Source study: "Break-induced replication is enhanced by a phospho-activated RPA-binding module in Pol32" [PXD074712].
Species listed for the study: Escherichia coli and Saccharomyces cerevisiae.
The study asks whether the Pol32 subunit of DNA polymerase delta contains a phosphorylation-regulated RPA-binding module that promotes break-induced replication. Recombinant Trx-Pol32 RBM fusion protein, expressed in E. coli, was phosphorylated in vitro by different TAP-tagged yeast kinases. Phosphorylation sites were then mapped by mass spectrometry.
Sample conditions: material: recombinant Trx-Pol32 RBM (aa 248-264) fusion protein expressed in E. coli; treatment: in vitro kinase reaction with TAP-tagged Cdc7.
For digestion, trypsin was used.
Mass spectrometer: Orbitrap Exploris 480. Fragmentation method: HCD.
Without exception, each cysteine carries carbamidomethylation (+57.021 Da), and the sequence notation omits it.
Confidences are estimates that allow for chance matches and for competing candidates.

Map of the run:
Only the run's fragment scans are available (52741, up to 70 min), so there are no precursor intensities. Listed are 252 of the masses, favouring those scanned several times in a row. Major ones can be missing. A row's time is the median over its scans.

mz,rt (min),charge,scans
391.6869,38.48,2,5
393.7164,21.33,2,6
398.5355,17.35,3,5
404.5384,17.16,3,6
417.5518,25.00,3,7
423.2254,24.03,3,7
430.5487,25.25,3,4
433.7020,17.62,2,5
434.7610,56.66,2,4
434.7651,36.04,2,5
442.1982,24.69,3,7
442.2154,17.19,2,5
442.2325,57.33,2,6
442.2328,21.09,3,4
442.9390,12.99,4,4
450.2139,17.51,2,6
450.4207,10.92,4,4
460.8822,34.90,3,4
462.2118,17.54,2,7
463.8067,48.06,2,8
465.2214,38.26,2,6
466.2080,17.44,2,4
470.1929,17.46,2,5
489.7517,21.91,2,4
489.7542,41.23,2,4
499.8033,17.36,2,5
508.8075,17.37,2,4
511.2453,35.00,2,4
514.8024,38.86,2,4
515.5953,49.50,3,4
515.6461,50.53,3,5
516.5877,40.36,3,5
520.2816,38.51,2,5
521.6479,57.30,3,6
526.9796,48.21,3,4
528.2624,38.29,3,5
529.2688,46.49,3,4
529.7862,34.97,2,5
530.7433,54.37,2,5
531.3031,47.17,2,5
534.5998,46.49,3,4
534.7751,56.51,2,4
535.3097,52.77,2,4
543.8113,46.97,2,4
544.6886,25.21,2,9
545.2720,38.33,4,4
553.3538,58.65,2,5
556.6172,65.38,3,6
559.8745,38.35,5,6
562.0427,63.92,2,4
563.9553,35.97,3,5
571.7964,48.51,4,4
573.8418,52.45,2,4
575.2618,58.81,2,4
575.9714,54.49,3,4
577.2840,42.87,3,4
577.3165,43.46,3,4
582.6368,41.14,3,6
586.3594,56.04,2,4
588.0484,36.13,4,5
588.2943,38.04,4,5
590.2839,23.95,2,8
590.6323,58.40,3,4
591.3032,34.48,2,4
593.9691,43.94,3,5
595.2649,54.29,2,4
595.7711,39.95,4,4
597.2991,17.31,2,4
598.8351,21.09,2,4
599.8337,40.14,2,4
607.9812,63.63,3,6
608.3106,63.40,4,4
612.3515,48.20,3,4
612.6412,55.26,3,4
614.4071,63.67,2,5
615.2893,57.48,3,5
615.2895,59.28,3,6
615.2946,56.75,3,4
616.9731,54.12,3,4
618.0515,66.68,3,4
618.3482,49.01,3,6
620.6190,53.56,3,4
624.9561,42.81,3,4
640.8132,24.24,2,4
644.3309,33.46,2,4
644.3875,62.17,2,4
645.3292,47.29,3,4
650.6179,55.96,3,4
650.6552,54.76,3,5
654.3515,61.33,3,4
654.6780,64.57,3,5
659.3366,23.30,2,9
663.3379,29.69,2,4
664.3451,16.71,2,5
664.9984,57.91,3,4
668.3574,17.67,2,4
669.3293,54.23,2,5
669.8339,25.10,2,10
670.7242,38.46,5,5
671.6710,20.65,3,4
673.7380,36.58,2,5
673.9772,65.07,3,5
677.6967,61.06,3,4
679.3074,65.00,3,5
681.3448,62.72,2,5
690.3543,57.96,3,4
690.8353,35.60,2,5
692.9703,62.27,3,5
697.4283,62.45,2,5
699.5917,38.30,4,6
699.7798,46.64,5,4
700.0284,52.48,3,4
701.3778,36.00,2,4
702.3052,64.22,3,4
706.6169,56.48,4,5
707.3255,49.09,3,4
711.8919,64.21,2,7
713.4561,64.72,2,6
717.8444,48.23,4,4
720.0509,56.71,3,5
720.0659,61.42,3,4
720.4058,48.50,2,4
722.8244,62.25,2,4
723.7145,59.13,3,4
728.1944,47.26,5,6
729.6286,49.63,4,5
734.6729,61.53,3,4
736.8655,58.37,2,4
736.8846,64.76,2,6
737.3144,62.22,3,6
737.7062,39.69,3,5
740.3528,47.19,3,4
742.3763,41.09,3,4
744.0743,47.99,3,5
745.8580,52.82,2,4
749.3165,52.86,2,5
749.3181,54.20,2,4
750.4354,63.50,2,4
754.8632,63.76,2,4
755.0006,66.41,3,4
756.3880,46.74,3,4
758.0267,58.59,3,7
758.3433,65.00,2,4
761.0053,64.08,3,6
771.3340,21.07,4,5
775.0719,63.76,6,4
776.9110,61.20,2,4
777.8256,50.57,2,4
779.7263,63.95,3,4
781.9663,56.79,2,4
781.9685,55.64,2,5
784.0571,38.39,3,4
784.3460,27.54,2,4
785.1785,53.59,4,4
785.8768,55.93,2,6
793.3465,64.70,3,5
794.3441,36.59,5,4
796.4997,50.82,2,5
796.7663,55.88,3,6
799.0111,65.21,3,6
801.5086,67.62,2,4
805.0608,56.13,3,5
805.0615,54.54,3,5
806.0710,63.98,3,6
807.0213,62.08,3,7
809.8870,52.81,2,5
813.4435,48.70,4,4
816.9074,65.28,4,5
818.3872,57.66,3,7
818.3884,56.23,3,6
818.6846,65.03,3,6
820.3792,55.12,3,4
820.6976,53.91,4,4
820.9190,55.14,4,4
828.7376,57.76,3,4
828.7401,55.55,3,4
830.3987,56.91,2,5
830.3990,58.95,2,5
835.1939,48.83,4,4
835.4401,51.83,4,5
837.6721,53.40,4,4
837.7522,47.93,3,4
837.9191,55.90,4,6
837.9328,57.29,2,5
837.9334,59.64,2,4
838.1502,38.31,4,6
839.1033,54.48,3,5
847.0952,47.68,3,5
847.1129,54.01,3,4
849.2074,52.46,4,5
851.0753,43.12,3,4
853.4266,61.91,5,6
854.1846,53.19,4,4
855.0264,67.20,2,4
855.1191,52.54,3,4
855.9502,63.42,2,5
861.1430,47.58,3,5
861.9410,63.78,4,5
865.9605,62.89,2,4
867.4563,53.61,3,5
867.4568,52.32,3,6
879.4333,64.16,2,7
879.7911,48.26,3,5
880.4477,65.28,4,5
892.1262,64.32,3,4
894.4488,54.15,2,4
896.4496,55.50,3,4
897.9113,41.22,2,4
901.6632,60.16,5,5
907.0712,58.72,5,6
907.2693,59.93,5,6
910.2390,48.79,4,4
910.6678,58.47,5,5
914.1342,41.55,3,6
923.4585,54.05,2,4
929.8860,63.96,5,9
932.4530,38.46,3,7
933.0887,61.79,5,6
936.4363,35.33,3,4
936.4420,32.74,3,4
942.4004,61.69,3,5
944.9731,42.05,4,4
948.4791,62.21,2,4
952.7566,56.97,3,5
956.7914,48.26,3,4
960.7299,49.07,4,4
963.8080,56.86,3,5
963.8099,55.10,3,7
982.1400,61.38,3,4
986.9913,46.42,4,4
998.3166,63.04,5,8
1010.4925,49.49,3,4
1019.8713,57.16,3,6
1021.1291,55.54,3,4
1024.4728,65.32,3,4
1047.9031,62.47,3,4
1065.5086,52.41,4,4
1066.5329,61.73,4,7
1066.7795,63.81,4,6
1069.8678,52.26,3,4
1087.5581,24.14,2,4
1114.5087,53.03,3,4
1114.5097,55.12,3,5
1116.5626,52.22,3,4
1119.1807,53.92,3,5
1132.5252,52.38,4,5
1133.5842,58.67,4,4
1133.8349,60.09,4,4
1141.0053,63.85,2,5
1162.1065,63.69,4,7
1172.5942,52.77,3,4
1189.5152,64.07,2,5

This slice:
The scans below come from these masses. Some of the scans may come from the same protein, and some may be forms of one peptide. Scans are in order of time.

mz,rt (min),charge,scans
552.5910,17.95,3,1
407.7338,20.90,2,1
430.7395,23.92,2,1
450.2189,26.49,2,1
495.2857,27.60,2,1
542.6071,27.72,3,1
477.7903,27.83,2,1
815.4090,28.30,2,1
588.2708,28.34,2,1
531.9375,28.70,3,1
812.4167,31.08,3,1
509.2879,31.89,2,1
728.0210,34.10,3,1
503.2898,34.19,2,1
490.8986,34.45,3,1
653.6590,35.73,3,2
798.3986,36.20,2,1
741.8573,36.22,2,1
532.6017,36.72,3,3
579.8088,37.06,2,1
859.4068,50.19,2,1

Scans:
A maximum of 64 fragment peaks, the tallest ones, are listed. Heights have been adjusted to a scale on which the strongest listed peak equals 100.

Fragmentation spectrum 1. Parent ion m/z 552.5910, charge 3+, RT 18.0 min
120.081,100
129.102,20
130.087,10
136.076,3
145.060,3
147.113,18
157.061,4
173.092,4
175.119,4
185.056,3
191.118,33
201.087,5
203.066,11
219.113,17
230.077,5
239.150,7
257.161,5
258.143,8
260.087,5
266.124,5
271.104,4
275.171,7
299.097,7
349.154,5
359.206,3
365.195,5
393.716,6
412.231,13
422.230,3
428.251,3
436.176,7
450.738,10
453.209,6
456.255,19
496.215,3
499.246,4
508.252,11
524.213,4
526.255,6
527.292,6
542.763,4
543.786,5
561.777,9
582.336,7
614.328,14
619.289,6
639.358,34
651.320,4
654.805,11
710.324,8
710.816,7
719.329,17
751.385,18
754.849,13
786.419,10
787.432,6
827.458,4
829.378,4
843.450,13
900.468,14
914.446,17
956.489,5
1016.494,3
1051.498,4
Proposed peptides:
  FAEADAHYHSAPPSR, probability 0.99
Peak labels:
120.081  immonium F
136.076  immonium Y
173.092  internal-AE-CO
175.119  y1+
191.118  a2+
201.087  internal-AE
219.113  b2+
359.206  y3+
456.255  y4+
526.255  y9++
527.292  y5+
561.777  y10++
614.328  y6+
619.289  y11++
654.805  y12++
710.324  y13-H2O++
710.816  y13-NH3++
719.329  y13++
751.385  y7+
754.849  y14++
914.446  y8+
1051.498  y9+

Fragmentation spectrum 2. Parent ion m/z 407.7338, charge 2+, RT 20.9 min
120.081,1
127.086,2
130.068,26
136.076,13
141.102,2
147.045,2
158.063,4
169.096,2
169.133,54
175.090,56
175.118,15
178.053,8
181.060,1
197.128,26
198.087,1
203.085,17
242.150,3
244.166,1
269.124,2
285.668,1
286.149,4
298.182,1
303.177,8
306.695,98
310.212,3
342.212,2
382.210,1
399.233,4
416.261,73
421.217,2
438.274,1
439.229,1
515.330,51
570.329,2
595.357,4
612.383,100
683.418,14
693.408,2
Proposed peptides:
  MAPVIQR, probability 0.99
Peak labels:
141.102  internal-AP-CO
169.096  internal-AP
169.133  internal-PV-CO
175.090  a2+
175.118  y1+
197.128  internal-PV
203.085  b2+
242.150  internal-IQ
286.149  y2-NH3+
298.182  y5-NH3++
303.177  y2+
306.695  y5++
310.212  internal-PVI
342.212  y6++
399.233  y3-NH3+
416.261  y3+
438.274  internal-PVIQ
515.330  y4+
595.357  y5-NH3+
612.383  y5+
683.418  y6+

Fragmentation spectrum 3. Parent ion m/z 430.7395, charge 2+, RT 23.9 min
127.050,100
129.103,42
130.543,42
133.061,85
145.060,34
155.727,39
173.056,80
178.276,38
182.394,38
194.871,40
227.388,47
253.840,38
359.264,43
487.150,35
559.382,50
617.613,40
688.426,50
Proposed peptides:
  GDESLVIK, probability 0.90
Peak labels:
129.103  y1-H2O+
145.060  a2+
173.056  b2+
359.264  y3+
559.382  y5+
688.426  y6+

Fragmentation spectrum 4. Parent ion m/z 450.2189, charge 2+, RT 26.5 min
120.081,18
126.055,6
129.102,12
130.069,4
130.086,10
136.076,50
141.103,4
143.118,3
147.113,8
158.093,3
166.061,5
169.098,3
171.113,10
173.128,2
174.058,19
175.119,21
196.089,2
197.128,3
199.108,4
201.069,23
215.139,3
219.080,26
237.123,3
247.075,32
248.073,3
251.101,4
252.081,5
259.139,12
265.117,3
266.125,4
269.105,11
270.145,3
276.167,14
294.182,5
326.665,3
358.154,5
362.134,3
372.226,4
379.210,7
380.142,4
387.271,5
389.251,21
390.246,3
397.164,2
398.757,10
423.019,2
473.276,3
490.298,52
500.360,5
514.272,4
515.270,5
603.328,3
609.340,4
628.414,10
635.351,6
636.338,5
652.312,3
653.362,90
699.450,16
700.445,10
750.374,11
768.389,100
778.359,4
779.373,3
Proposed peptides:
  MDYTLTR, probability 0.99
Peak labels:
136.076  immonium Y
158.093  y1-NH3+
175.119  y1+
197.128  internal-TL-H2O
215.139  internal-TL
219.080  a2+
237.123  internal-YT-CO
247.075  b2+
259.139  y2-NH3+
265.117  internal-YT
276.167  y2+
372.226  y3-NH3+
389.251  y3+
473.276  y4-NH3+
490.298  y4+
635.351  y5-H2O+
636.338  y5-NH3+
653.362  y5+
750.374  y6-H2O+
768.389  y6+

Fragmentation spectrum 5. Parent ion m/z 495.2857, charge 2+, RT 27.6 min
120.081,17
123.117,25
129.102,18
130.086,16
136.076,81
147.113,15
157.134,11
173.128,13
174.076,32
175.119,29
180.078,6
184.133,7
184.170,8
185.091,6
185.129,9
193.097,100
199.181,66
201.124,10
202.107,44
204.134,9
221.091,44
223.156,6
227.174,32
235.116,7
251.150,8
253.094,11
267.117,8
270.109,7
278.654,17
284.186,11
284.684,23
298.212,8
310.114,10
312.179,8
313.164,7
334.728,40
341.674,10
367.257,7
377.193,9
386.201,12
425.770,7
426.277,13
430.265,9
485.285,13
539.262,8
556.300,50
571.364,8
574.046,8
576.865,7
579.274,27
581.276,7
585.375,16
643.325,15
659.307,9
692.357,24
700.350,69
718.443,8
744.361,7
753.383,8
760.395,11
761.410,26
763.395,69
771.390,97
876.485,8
Proposed peptides:
  LLALSETSR, probability 0.80
Peak labels:
175.119  y1+
199.181  a2+
227.174  b2+
298.212  b3+
579.274  y5+
692.357  y6+
763.395  y7+
876.485  y8+

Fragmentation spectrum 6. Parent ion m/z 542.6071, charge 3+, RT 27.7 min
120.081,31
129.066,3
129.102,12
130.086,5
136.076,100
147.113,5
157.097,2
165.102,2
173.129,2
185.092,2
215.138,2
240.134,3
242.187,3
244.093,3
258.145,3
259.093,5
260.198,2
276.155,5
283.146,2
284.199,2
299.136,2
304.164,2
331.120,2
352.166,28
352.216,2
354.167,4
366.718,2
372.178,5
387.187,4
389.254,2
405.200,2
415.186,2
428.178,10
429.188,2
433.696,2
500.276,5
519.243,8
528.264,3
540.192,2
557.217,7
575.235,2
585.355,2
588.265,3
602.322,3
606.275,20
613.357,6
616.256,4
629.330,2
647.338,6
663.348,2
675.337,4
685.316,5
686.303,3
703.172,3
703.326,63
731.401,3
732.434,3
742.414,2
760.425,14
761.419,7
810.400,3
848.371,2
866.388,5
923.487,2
Proposed peptides:
  IKEELFYPSNEEK, probability 0.99
Peak labels:
120.081  immonium F
129.102  y1-H2O+
130.086  y1-NH3+
136.076  immonium Y
147.113  y1+
157.097  internal-PS-CO
185.092  internal-PS
242.187  b2+
244.093  internal-NE
258.145  y2-H2O+
259.093  internal-EE
276.155  y2+
299.136  internal-PSN
352.166  y6++
354.167  internal-EEL-H2O
372.178  internal-EEL
387.187  y3-H2O+
405.200  y3+
428.178  internal-PSNE
433.696  y7++
500.276  b4+
519.243  y4+
557.217  internal-PSNEE
588.265  y5-H2O+
606.275  y5+
613.357  b5+
685.316  y6-H2O+
686.303  y6-NH3+
703.326  y6+
732.434  a6+
742.414  b6-H2O+
760.425  b6+
848.371  y7-H2O+
866.388  y7+
923.487  b7+

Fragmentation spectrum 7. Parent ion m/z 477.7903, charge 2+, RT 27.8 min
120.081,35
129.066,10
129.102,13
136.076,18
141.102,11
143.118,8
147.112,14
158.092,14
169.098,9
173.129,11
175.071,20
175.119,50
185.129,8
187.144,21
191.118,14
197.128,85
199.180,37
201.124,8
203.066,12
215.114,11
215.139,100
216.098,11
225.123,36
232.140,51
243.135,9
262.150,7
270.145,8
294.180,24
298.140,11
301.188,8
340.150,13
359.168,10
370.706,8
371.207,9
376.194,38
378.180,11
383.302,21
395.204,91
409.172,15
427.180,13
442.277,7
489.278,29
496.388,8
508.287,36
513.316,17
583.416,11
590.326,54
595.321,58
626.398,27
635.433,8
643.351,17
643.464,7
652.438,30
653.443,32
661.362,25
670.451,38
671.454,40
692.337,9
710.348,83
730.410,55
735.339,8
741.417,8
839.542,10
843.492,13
Proposed peptides:
  TGGILAAPVR, probability 0.90
Peak labels:
158.092  y1-NH3+
175.119  y1+
216.098  b3+
442.277  y4+
513.316  y5+
626.398  y6+
Further peaks fit a co-eluting peptide: ELDSLYGR (2+), giving y2+ 232.140, b2+ 243.135, y3+ 395.204, y4+ 508.287, y5+ 595.321, y6+ 710.348

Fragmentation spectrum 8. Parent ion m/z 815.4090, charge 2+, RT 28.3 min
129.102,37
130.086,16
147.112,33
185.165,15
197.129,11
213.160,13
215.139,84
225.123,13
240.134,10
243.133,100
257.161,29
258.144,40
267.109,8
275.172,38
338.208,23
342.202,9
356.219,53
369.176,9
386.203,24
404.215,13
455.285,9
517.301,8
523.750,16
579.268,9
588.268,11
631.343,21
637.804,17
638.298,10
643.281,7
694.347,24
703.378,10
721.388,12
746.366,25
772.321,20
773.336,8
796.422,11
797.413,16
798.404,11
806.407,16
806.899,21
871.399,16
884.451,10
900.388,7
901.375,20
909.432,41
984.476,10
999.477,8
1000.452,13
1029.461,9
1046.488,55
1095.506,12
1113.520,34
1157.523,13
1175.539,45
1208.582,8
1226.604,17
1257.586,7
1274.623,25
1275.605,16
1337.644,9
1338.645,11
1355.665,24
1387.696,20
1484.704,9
Proposed peptides:
  EILVEHYDNIEQK, probability 0.99
Peak labels:
129.102  y1-H2O+
130.086  y1-NH3+
147.112  y1+
185.165  internal-LV-CO
213.160  internal-LV
215.139  a2+
225.123  b2-H2O+
243.133  b2+
257.161  y2-H2O+
258.144  y2-NH3+
267.109  internal-EH
275.172  y2+
338.208  b3-H2O+
342.202  internal-LVE
356.219  b3+
386.203  y3-H2O+
404.215  y3+
455.285  b4+
517.301  y4+
523.750  y8++
579.268  y9-H2O++
588.268  y9++
631.343  y5+
637.804  y10++
694.347  y11++
703.378  b6-H2O+
721.388  b6+
746.366  y6+
806.407  precursor-H2O++
806.899  precursor-NH3++
884.451  b7+
909.432  y7+
999.477  b8+
1029.461  y8-NH3+
1046.488  y8+
1095.506  b9-H2O+
1113.520  b9+
1157.523  y9-H2O+
1175.539  y9+
1208.582  b10-H2O+
1226.604  b10+
1257.586  y10-NH3+
1337.644  b11-H2O+
1338.645  b11-H2O+ isotope
1355.665  b11+
1387.696  y11+

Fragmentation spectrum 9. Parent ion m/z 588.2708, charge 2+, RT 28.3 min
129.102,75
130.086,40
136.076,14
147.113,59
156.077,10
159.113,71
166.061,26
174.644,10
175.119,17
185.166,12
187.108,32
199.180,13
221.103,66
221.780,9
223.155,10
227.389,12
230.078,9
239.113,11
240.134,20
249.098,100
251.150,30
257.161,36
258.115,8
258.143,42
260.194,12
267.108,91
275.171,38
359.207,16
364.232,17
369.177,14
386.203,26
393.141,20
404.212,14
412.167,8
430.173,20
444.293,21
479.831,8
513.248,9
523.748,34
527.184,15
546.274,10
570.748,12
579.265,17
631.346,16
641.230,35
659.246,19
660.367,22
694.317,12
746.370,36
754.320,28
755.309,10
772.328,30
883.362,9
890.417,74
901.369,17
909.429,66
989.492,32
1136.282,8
Compared with scan 8, the neutral mass is about 454.28 Da lighter. Recurring here: that scan's y1+, y2+, y3+, y5+, y6+, y7+ and y8++. Shifted by that mass: scan 8's b6+ to 267.108 (b2+ here), b7+ to 430.173 (b3+ here), b9+ to 659.246 (b5+ here), b10+ to 772.328 (b6+ here), b11+ to 901.369 (b7+ here).
Proposed peptides:
  EHYDNIEQK, probability 0.99
Peak labels:
129.102  y1-H2O+
130.086  y1-NH3+
136.076  immonium Y
147.113  y1+
230.078  internal-DN
239.113  a2+
249.098  b2-H2O+
257.161  y2-H2O+
258.143  y2-NH3+
267.108  b2+
275.171  y2+
386.203  y3-H2O+
393.141  internal-YDN
404.212  y3+
412.167  b3-H2O+
430.173  b3+
523.748  y8++
527.184  b4-H2O+
579.265  precursor-H2O++
631.346  y5+
641.230  b5-H2O+
659.246  b5+
746.370  y6+
754.320  b6-H2O+
772.328  b6+
883.362  b7-H2O+
901.369  b7+
909.429  y7+

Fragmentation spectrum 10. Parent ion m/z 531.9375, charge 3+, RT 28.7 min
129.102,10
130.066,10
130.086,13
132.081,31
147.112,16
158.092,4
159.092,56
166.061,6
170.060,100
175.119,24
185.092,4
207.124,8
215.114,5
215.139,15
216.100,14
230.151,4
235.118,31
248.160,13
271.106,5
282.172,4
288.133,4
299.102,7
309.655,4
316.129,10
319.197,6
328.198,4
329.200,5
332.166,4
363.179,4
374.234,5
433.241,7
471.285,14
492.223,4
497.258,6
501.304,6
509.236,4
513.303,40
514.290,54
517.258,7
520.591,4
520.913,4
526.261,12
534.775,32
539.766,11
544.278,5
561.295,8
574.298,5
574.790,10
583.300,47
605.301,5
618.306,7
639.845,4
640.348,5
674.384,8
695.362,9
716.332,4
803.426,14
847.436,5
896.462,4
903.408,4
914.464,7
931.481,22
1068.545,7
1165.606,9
Proposed peptides:
  WEIPHQEIQNATK, probability 0.99
Peak labels:
129.102  y1-H2O+
130.086  y1-NH3+
147.112  y1+
159.092  immonium W
207.124  internal-PH-CO
230.151  y2-H2O+
235.118  internal-PH
248.160  y2+
288.133  a2+
316.129  b2+
319.197  y3+
332.166  b5++
363.179  internal-PHQ
433.241  y4+
492.223  internal-PHQE
517.258  b8++
526.261  b4+
534.775  y9++
544.278  y5-NH3+
561.295  y5+
574.298  y10-H2O++
574.790  y10-NH3++
583.300  y10++
605.301  internal-PHQEI
639.845  y11++
640.348  y11++ isotope
674.384  y6+
695.362  y12-H2O++
803.426  y7+
903.408  b7-NH3+
914.464  y8-NH3+
931.481  y8+
1068.545  y9+
1165.606  y10+

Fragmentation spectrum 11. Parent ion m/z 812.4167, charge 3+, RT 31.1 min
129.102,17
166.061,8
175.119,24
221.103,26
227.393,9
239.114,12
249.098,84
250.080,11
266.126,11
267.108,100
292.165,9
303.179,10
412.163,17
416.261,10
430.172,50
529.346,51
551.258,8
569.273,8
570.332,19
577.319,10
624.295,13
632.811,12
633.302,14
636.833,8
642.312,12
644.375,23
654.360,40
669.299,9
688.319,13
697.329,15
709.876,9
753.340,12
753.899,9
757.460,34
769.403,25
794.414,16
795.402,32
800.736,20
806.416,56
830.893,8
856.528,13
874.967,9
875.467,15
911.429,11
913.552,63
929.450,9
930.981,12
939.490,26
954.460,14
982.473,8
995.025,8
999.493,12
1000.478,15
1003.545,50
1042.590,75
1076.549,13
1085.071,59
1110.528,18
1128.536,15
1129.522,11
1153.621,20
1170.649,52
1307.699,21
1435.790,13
Proposed peptides:
  EHYKEELAQHQEGVLDIIQR, probability 0.99
Peak labels:
175.119  y1+
239.114  a2+
249.098  b2-H2O+
266.126  internal-QH
267.108  b2+
292.165  internal-YK
303.179  y2+
412.163  b3-H2O+
416.261  y3+
430.172  b3+
529.346  y4+
577.319  y10-NH3++
624.295  b10-H2O++
633.302  b10++
644.375  y5+
654.360  y11++
669.299  b5-H2O+
688.319  b11-H2O++
697.329  b11++
709.876  y12-NH3++
753.340  b12-NH3++
753.899  y13++
757.460  y6+
769.403  y19+++
806.416  precursor-H2O+++
830.893  b14-H2O++
856.528  y7+
874.967  y15++
875.467  y15++ isotope
911.429  b7-H2O+
913.552  y8+
929.450  b7+
930.981  y16-NH3++
939.490  y16++
982.473  b8-H2O+
995.025  y17-NH3++
1000.478  b8+
1003.545  y17++
1042.590  y9+
1076.549  y18-NH3++
1085.071  y18++
1110.528  b9-H2O+
1128.536  b9+
1170.649  y10+
1307.699  y11+
1435.790  y12+

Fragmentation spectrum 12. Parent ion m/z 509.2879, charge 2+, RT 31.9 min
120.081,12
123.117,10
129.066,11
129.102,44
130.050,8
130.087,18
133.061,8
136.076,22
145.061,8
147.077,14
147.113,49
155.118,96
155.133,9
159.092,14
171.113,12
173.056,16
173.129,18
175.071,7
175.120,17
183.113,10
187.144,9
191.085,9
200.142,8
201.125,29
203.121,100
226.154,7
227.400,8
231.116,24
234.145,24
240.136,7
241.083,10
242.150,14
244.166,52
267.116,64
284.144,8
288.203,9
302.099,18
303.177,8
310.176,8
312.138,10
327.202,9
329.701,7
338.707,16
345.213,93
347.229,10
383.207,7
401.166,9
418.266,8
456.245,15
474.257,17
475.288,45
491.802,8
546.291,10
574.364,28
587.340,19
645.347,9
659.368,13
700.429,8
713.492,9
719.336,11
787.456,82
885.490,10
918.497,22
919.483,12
Proposed peptides:
  VMSLLEPTK, probability 0.99
Peak labels:
129.102  y1-H2O+
130.087  y1-NH3+
147.113  y1+
203.121  a2+
231.116  b2+
327.202  y3-H2O+
345.213  y3+
456.245  y4-H2O+
474.257  y4+
587.340  y5+
700.429  y6+
787.456  y7+
918.497  y8+

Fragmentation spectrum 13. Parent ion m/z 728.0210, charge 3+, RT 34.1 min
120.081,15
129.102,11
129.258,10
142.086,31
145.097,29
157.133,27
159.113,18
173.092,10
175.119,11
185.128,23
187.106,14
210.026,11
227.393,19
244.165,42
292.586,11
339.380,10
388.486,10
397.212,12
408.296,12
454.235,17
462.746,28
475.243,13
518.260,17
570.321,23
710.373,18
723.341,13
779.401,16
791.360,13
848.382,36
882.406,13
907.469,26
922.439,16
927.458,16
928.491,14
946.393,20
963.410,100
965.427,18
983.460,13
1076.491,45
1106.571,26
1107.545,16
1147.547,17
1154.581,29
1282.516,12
Proposed peptides:
  LAIAHSADQQALN(+0.98)GGQMGWGR, probability 0.99
Peak labels:
157.133  a2+
175.119  y1+
185.128  b2+
454.235  b9++
475.243  y4+
518.260  b10++
779.401  b8+
791.360  y7+
848.382  y8+
907.469  b9+
963.410  y9+
1076.491  y10+

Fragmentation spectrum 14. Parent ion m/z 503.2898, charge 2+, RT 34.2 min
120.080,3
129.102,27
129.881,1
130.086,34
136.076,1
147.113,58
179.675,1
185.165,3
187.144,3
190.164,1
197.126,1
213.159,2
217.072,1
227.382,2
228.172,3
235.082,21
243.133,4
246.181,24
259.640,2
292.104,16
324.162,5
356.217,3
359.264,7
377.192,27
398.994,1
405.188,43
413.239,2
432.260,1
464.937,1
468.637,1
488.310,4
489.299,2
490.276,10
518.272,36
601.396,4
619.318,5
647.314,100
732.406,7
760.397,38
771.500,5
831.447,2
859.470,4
Proposed peptides:
  TRM(+15.99)IEIVK, probability 0.95
Peak labels:
129.102  y1-H2O+
130.086  y1-NH3+
147.113  y1+
185.165  internal-IV-CO
213.159  internal-IV
228.172  y2-H2O+
243.133  internal-IE
246.181  y2+
259.640  b4++
324.162  b5++
356.217  internal-IEI
359.264  y3+
377.192  a3+
405.188  b3+
488.310  y4+
490.276  a4+
518.272  b4+
601.396  y5+
619.318  a5+
647.314  b5+
732.406  a6+
760.397  b6+
859.470  b7+

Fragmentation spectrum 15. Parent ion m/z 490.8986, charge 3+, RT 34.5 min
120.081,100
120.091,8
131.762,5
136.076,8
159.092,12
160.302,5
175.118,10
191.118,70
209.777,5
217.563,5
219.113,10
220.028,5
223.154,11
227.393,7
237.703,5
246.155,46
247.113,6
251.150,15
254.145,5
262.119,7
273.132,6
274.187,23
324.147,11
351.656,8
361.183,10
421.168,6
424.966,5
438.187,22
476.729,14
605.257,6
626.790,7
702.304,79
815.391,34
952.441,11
Proposed peptides:
  AFNWHLPEDDAR, probability 0.99
Peak labels:
120.081  immonium F
159.092  immonium W
175.118  y1+
191.118  a2+
219.113  b2+
223.154  internal-HL-CO
246.155  y2+
251.150  internal-HL
262.119  internal-FN
324.147  internal-WH
351.656  y6++
361.183  y3+
438.187  internal-NWH
476.729  y8++
605.257  y5+
626.790  y10++
702.304  y6+
815.391  y7+
952.441  y8+

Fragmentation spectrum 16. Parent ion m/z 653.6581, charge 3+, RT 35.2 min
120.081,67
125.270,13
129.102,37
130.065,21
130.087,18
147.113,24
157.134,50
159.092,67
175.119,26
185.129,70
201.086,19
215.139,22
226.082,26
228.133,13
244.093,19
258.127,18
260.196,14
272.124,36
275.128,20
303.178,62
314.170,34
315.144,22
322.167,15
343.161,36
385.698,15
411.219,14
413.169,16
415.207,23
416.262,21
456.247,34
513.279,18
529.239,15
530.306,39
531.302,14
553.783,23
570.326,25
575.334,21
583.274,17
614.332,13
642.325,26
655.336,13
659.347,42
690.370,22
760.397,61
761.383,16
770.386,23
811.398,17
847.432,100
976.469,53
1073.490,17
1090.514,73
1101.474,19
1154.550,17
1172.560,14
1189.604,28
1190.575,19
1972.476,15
Proposed peptides:
  IAEAAWQVNESTENIGAR, probability 0.99
Peak labels:
157.134  a2+
159.092  immonium W
175.119  y1+
185.129  b2+
201.086  internal-AE
226.082  internal-NE-H2O
228.133  internal-QV
244.093  internal-NE
258.127  internal-AW
272.124  internal-AEA
303.178  y3+
314.170  b3+
315.144  internal-WQ
343.161  internal-VNE
416.262  y4+
456.247  b5+
513.279  y5-NH3+
530.306  y5+
614.332  a6+
642.325  b6+
659.347  y6+
760.397  y7+
770.386  b7+
847.432  y8+
976.469  y9+
1073.490  y10-NH3+
1090.514  y10+
1172.560  y11-NH3+

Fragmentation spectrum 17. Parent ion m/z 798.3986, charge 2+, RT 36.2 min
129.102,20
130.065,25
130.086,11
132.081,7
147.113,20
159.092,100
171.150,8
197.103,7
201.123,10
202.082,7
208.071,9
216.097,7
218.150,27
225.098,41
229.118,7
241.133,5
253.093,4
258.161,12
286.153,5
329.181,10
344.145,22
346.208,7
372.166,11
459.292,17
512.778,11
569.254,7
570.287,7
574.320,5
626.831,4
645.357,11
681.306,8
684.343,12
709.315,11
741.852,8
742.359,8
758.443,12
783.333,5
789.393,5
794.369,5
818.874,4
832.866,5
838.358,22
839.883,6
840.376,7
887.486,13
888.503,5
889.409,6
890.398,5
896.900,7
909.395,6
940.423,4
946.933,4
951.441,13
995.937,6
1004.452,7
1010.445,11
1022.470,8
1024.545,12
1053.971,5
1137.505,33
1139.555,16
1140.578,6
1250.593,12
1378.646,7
Proposed peptides:
  IDDIDHEIADLQAK, probability 0.99
Peak labels:
129.102  y1-H2O+
130.086  y1-NH3+
147.113  y1+
201.123  a2+
218.150  y2+
225.098  internal-DH-CO
229.118  b2+
253.093  internal-DH
329.181  y3-NH3+
344.145  b3+
346.208  y3+
459.292  y4+
512.778  y9++
569.254  b10++
570.287  y10++
574.320  y5+
626.831  y11++
645.357  y6+
684.343  y12++
709.315  b6+
741.852  y13++
742.359  y13++ isotope
758.443  y7+
789.393  precursor-H2O++
838.358  b7+
887.486  y8+
951.441  b8+
1022.470  b9+
1024.545  y9+
1137.505  b10+
1250.593  b11+
1378.646  b12+

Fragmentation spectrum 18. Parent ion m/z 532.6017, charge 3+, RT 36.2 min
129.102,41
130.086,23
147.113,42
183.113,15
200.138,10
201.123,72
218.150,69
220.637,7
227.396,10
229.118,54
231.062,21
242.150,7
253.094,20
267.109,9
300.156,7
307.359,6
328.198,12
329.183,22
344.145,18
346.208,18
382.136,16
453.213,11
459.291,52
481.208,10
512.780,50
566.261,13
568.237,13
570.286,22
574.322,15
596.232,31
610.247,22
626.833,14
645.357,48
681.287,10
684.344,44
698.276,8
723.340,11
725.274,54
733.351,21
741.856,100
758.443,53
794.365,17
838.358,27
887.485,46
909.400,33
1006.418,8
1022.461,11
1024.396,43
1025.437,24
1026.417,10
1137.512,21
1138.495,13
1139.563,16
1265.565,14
The same neutral mass as scan 17, at another charge and at about the same time. Shared peaks include scan 17's y6+, y7+, y8+, y9++, y10++, y11++, y12++ and y13++.
Proposed peptides:
  IDDIDHEIADLQAK, probability 0.99
Peak labels:
129.102  y1-H2O+
130.086  y1-NH3+
147.113  y1+
200.138  y2-H2O+
201.123  a2+
218.150  y2+
229.118  b2+
231.062  internal-DD
242.150  internal-LQ
253.094  internal-DH
267.109  internal-HE
300.156  internal-IAD
328.198  y3-H2O+
329.183  y3-NH3+
344.145  b3+
346.208  y3+
382.136  internal-DHE
459.291  y4+
512.780  y9++
570.286  y10++
574.322  y5+
626.833  y11++
645.357  y6+
684.344  y12++
733.351  y13-NH3++
741.856  y13++
758.443  y7+
838.358  b7+
887.485  y8+
1137.512  b10+
1139.563  y10+

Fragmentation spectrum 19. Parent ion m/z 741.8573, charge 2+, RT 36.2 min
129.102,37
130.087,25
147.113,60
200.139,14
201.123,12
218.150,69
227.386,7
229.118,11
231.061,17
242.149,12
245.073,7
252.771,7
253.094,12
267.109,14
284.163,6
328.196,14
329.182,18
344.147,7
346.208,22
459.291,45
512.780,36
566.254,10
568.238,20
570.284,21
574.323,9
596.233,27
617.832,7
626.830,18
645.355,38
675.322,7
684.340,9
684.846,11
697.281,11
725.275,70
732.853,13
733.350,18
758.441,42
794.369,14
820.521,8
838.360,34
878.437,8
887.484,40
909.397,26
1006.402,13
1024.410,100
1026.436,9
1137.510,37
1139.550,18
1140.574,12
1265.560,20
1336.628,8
Relative to scan 17, the neutral mass is about 113.08 Da lighter. Recurring here: that scan's y5+, y6+, y7+, y8+, y9++, y10++, y11++ and y12++. Shifted by that mass: scan 17's b3+ to 231.061 (b2+ here), b6+ to 596.233 (b5+ here), b7+ to 725.275 (b6+ here), b8+ to 838.360 (b7+ here), b9+ to 909.397 (b8+ here).
Proposed peptides:
  DDIDHEIADLQAK, probability 0.99
Peak labels:
129.102  y1-H2O+
130.087  y1-NH3+
147.113  y1+
200.139  y2-H2O+
201.123  y2-NH3+
218.150  y2+
229.118  internal-DI
231.061  b2+
242.149  internal-LQ
253.094  internal-DH
267.109  internal-HE
328.196  y3-H2O+
329.182  y3-NH3+
344.147  b3+
346.208  y3+
459.291  y4+
512.780  y9++
568.238  a5+
570.284  y10++
574.323  y5+
596.233  b5+
617.832  y11-H2O++
626.830  y11++
645.355  y6+
684.340  y12++
684.846  y12++ isotope
697.281  a6+
725.275  b6+
732.853  precursor-H2O++
733.350  precursor-NH3++
758.441  y7+
838.360  b7+
887.484  y8+
909.397  b8+
1006.402  b9-H2O+
1024.410  b9+
1137.510  b10+
1139.550  y10+
1265.560  b11+

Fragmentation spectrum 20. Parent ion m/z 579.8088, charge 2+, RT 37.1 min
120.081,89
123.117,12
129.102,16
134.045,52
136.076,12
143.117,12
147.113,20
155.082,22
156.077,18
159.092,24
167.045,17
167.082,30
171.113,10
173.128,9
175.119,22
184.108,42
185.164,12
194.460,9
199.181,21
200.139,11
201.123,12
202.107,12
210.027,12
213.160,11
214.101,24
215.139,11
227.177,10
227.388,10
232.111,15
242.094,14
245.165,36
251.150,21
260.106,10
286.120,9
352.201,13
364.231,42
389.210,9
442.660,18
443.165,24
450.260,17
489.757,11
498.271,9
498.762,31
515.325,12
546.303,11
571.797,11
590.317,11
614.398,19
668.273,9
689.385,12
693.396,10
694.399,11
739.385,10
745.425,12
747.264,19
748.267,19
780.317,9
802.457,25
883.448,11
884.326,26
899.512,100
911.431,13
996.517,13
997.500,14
Proposed peptides:
  QMPGMVLINR, probability 0.99
Peak labels:
175.119  y1+
232.111  a2+
242.094  b2-H2O+
260.106  b2+
286.120  internal-MPG
450.260  y8++
498.271  internal-PGMVL
515.325  y4+
614.398  y5+
802.457  y7+
899.512  y8+

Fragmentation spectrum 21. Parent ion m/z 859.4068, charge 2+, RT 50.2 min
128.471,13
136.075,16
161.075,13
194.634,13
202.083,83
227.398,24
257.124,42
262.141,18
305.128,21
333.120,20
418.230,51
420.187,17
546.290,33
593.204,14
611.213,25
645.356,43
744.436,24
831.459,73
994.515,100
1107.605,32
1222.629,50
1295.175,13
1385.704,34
Proposed peptides:
  SGGMYDIYSVVQGVDK, probability 0.99
Peak labels:
136.075  immonium Y
202.083  b3+
262.141  y2+
305.128  a4+
333.120  b4+
418.230  y4+
546.290  y5+
593.204  b6-H2O+
611.213  b6+
645.356  y6+
744.436  y7+
831.459  y8+
994.515  y9+
1107.605  y10+
1222.629  y11+
1385.704  y12+

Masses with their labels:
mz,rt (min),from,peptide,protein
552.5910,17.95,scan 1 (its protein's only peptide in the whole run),FAEADAHYHSAPPSR,putP (rests on one peptide)
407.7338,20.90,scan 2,MAPVIQR,nuoB
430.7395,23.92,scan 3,GDESLVIK,gss
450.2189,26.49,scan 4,MDYTLTR,nuoB
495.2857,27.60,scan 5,LLALSETSR (uncertain),"ispD, if the peptide is right"
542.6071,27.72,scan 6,IKEELFYPSNEEK,rhlB
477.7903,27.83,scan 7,TGGILAAPVR,ispD
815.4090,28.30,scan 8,EILVEHYDNIEQK,proP
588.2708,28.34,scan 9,EHYDNIEQK,proP
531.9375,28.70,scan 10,WEIPHQEIQNATK,ybjX
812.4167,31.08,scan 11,EHYKEELAQHQEGVLDIIQR,eptA
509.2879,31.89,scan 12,VMSLLEPTK,trpS
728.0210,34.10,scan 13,LAIAHSADQQALN(+0.98)GGQMGWGR,surA
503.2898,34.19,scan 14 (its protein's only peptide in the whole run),TRM(+15.99)IEIVK,NOP2 (rests on one peptide)
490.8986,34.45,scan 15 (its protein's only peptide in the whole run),AFNWHLPEDDAR,yfjD (rests on one peptide)
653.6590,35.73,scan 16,IAEAAWQVNESTENIGAR,hslU
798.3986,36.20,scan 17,IDDIDHEIADLQAK,proP
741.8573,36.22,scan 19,DDIDHEIADLQAK,proP
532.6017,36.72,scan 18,IDDIDHEIADLQAK,proP
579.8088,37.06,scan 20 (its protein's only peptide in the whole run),QMPGMVLINR,galR (rests on one peptide)
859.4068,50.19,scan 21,SGGMYDIYSVVQGVDK,nuoB

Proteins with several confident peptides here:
- Scans 2, 4 and 21: 3 peptides of NADH-quinone oxidoreductase subunit B (nuoB, P0AFC9). These scans cover residues 1-7, 106-112 and 132-147 of its 220 residues.
- Scans 8, 9, 17, 18 and 19: 4 peptides of Proline/betaine transporter (proP, P0C0L8). These scans cover residues 461-487 of its 500 residues.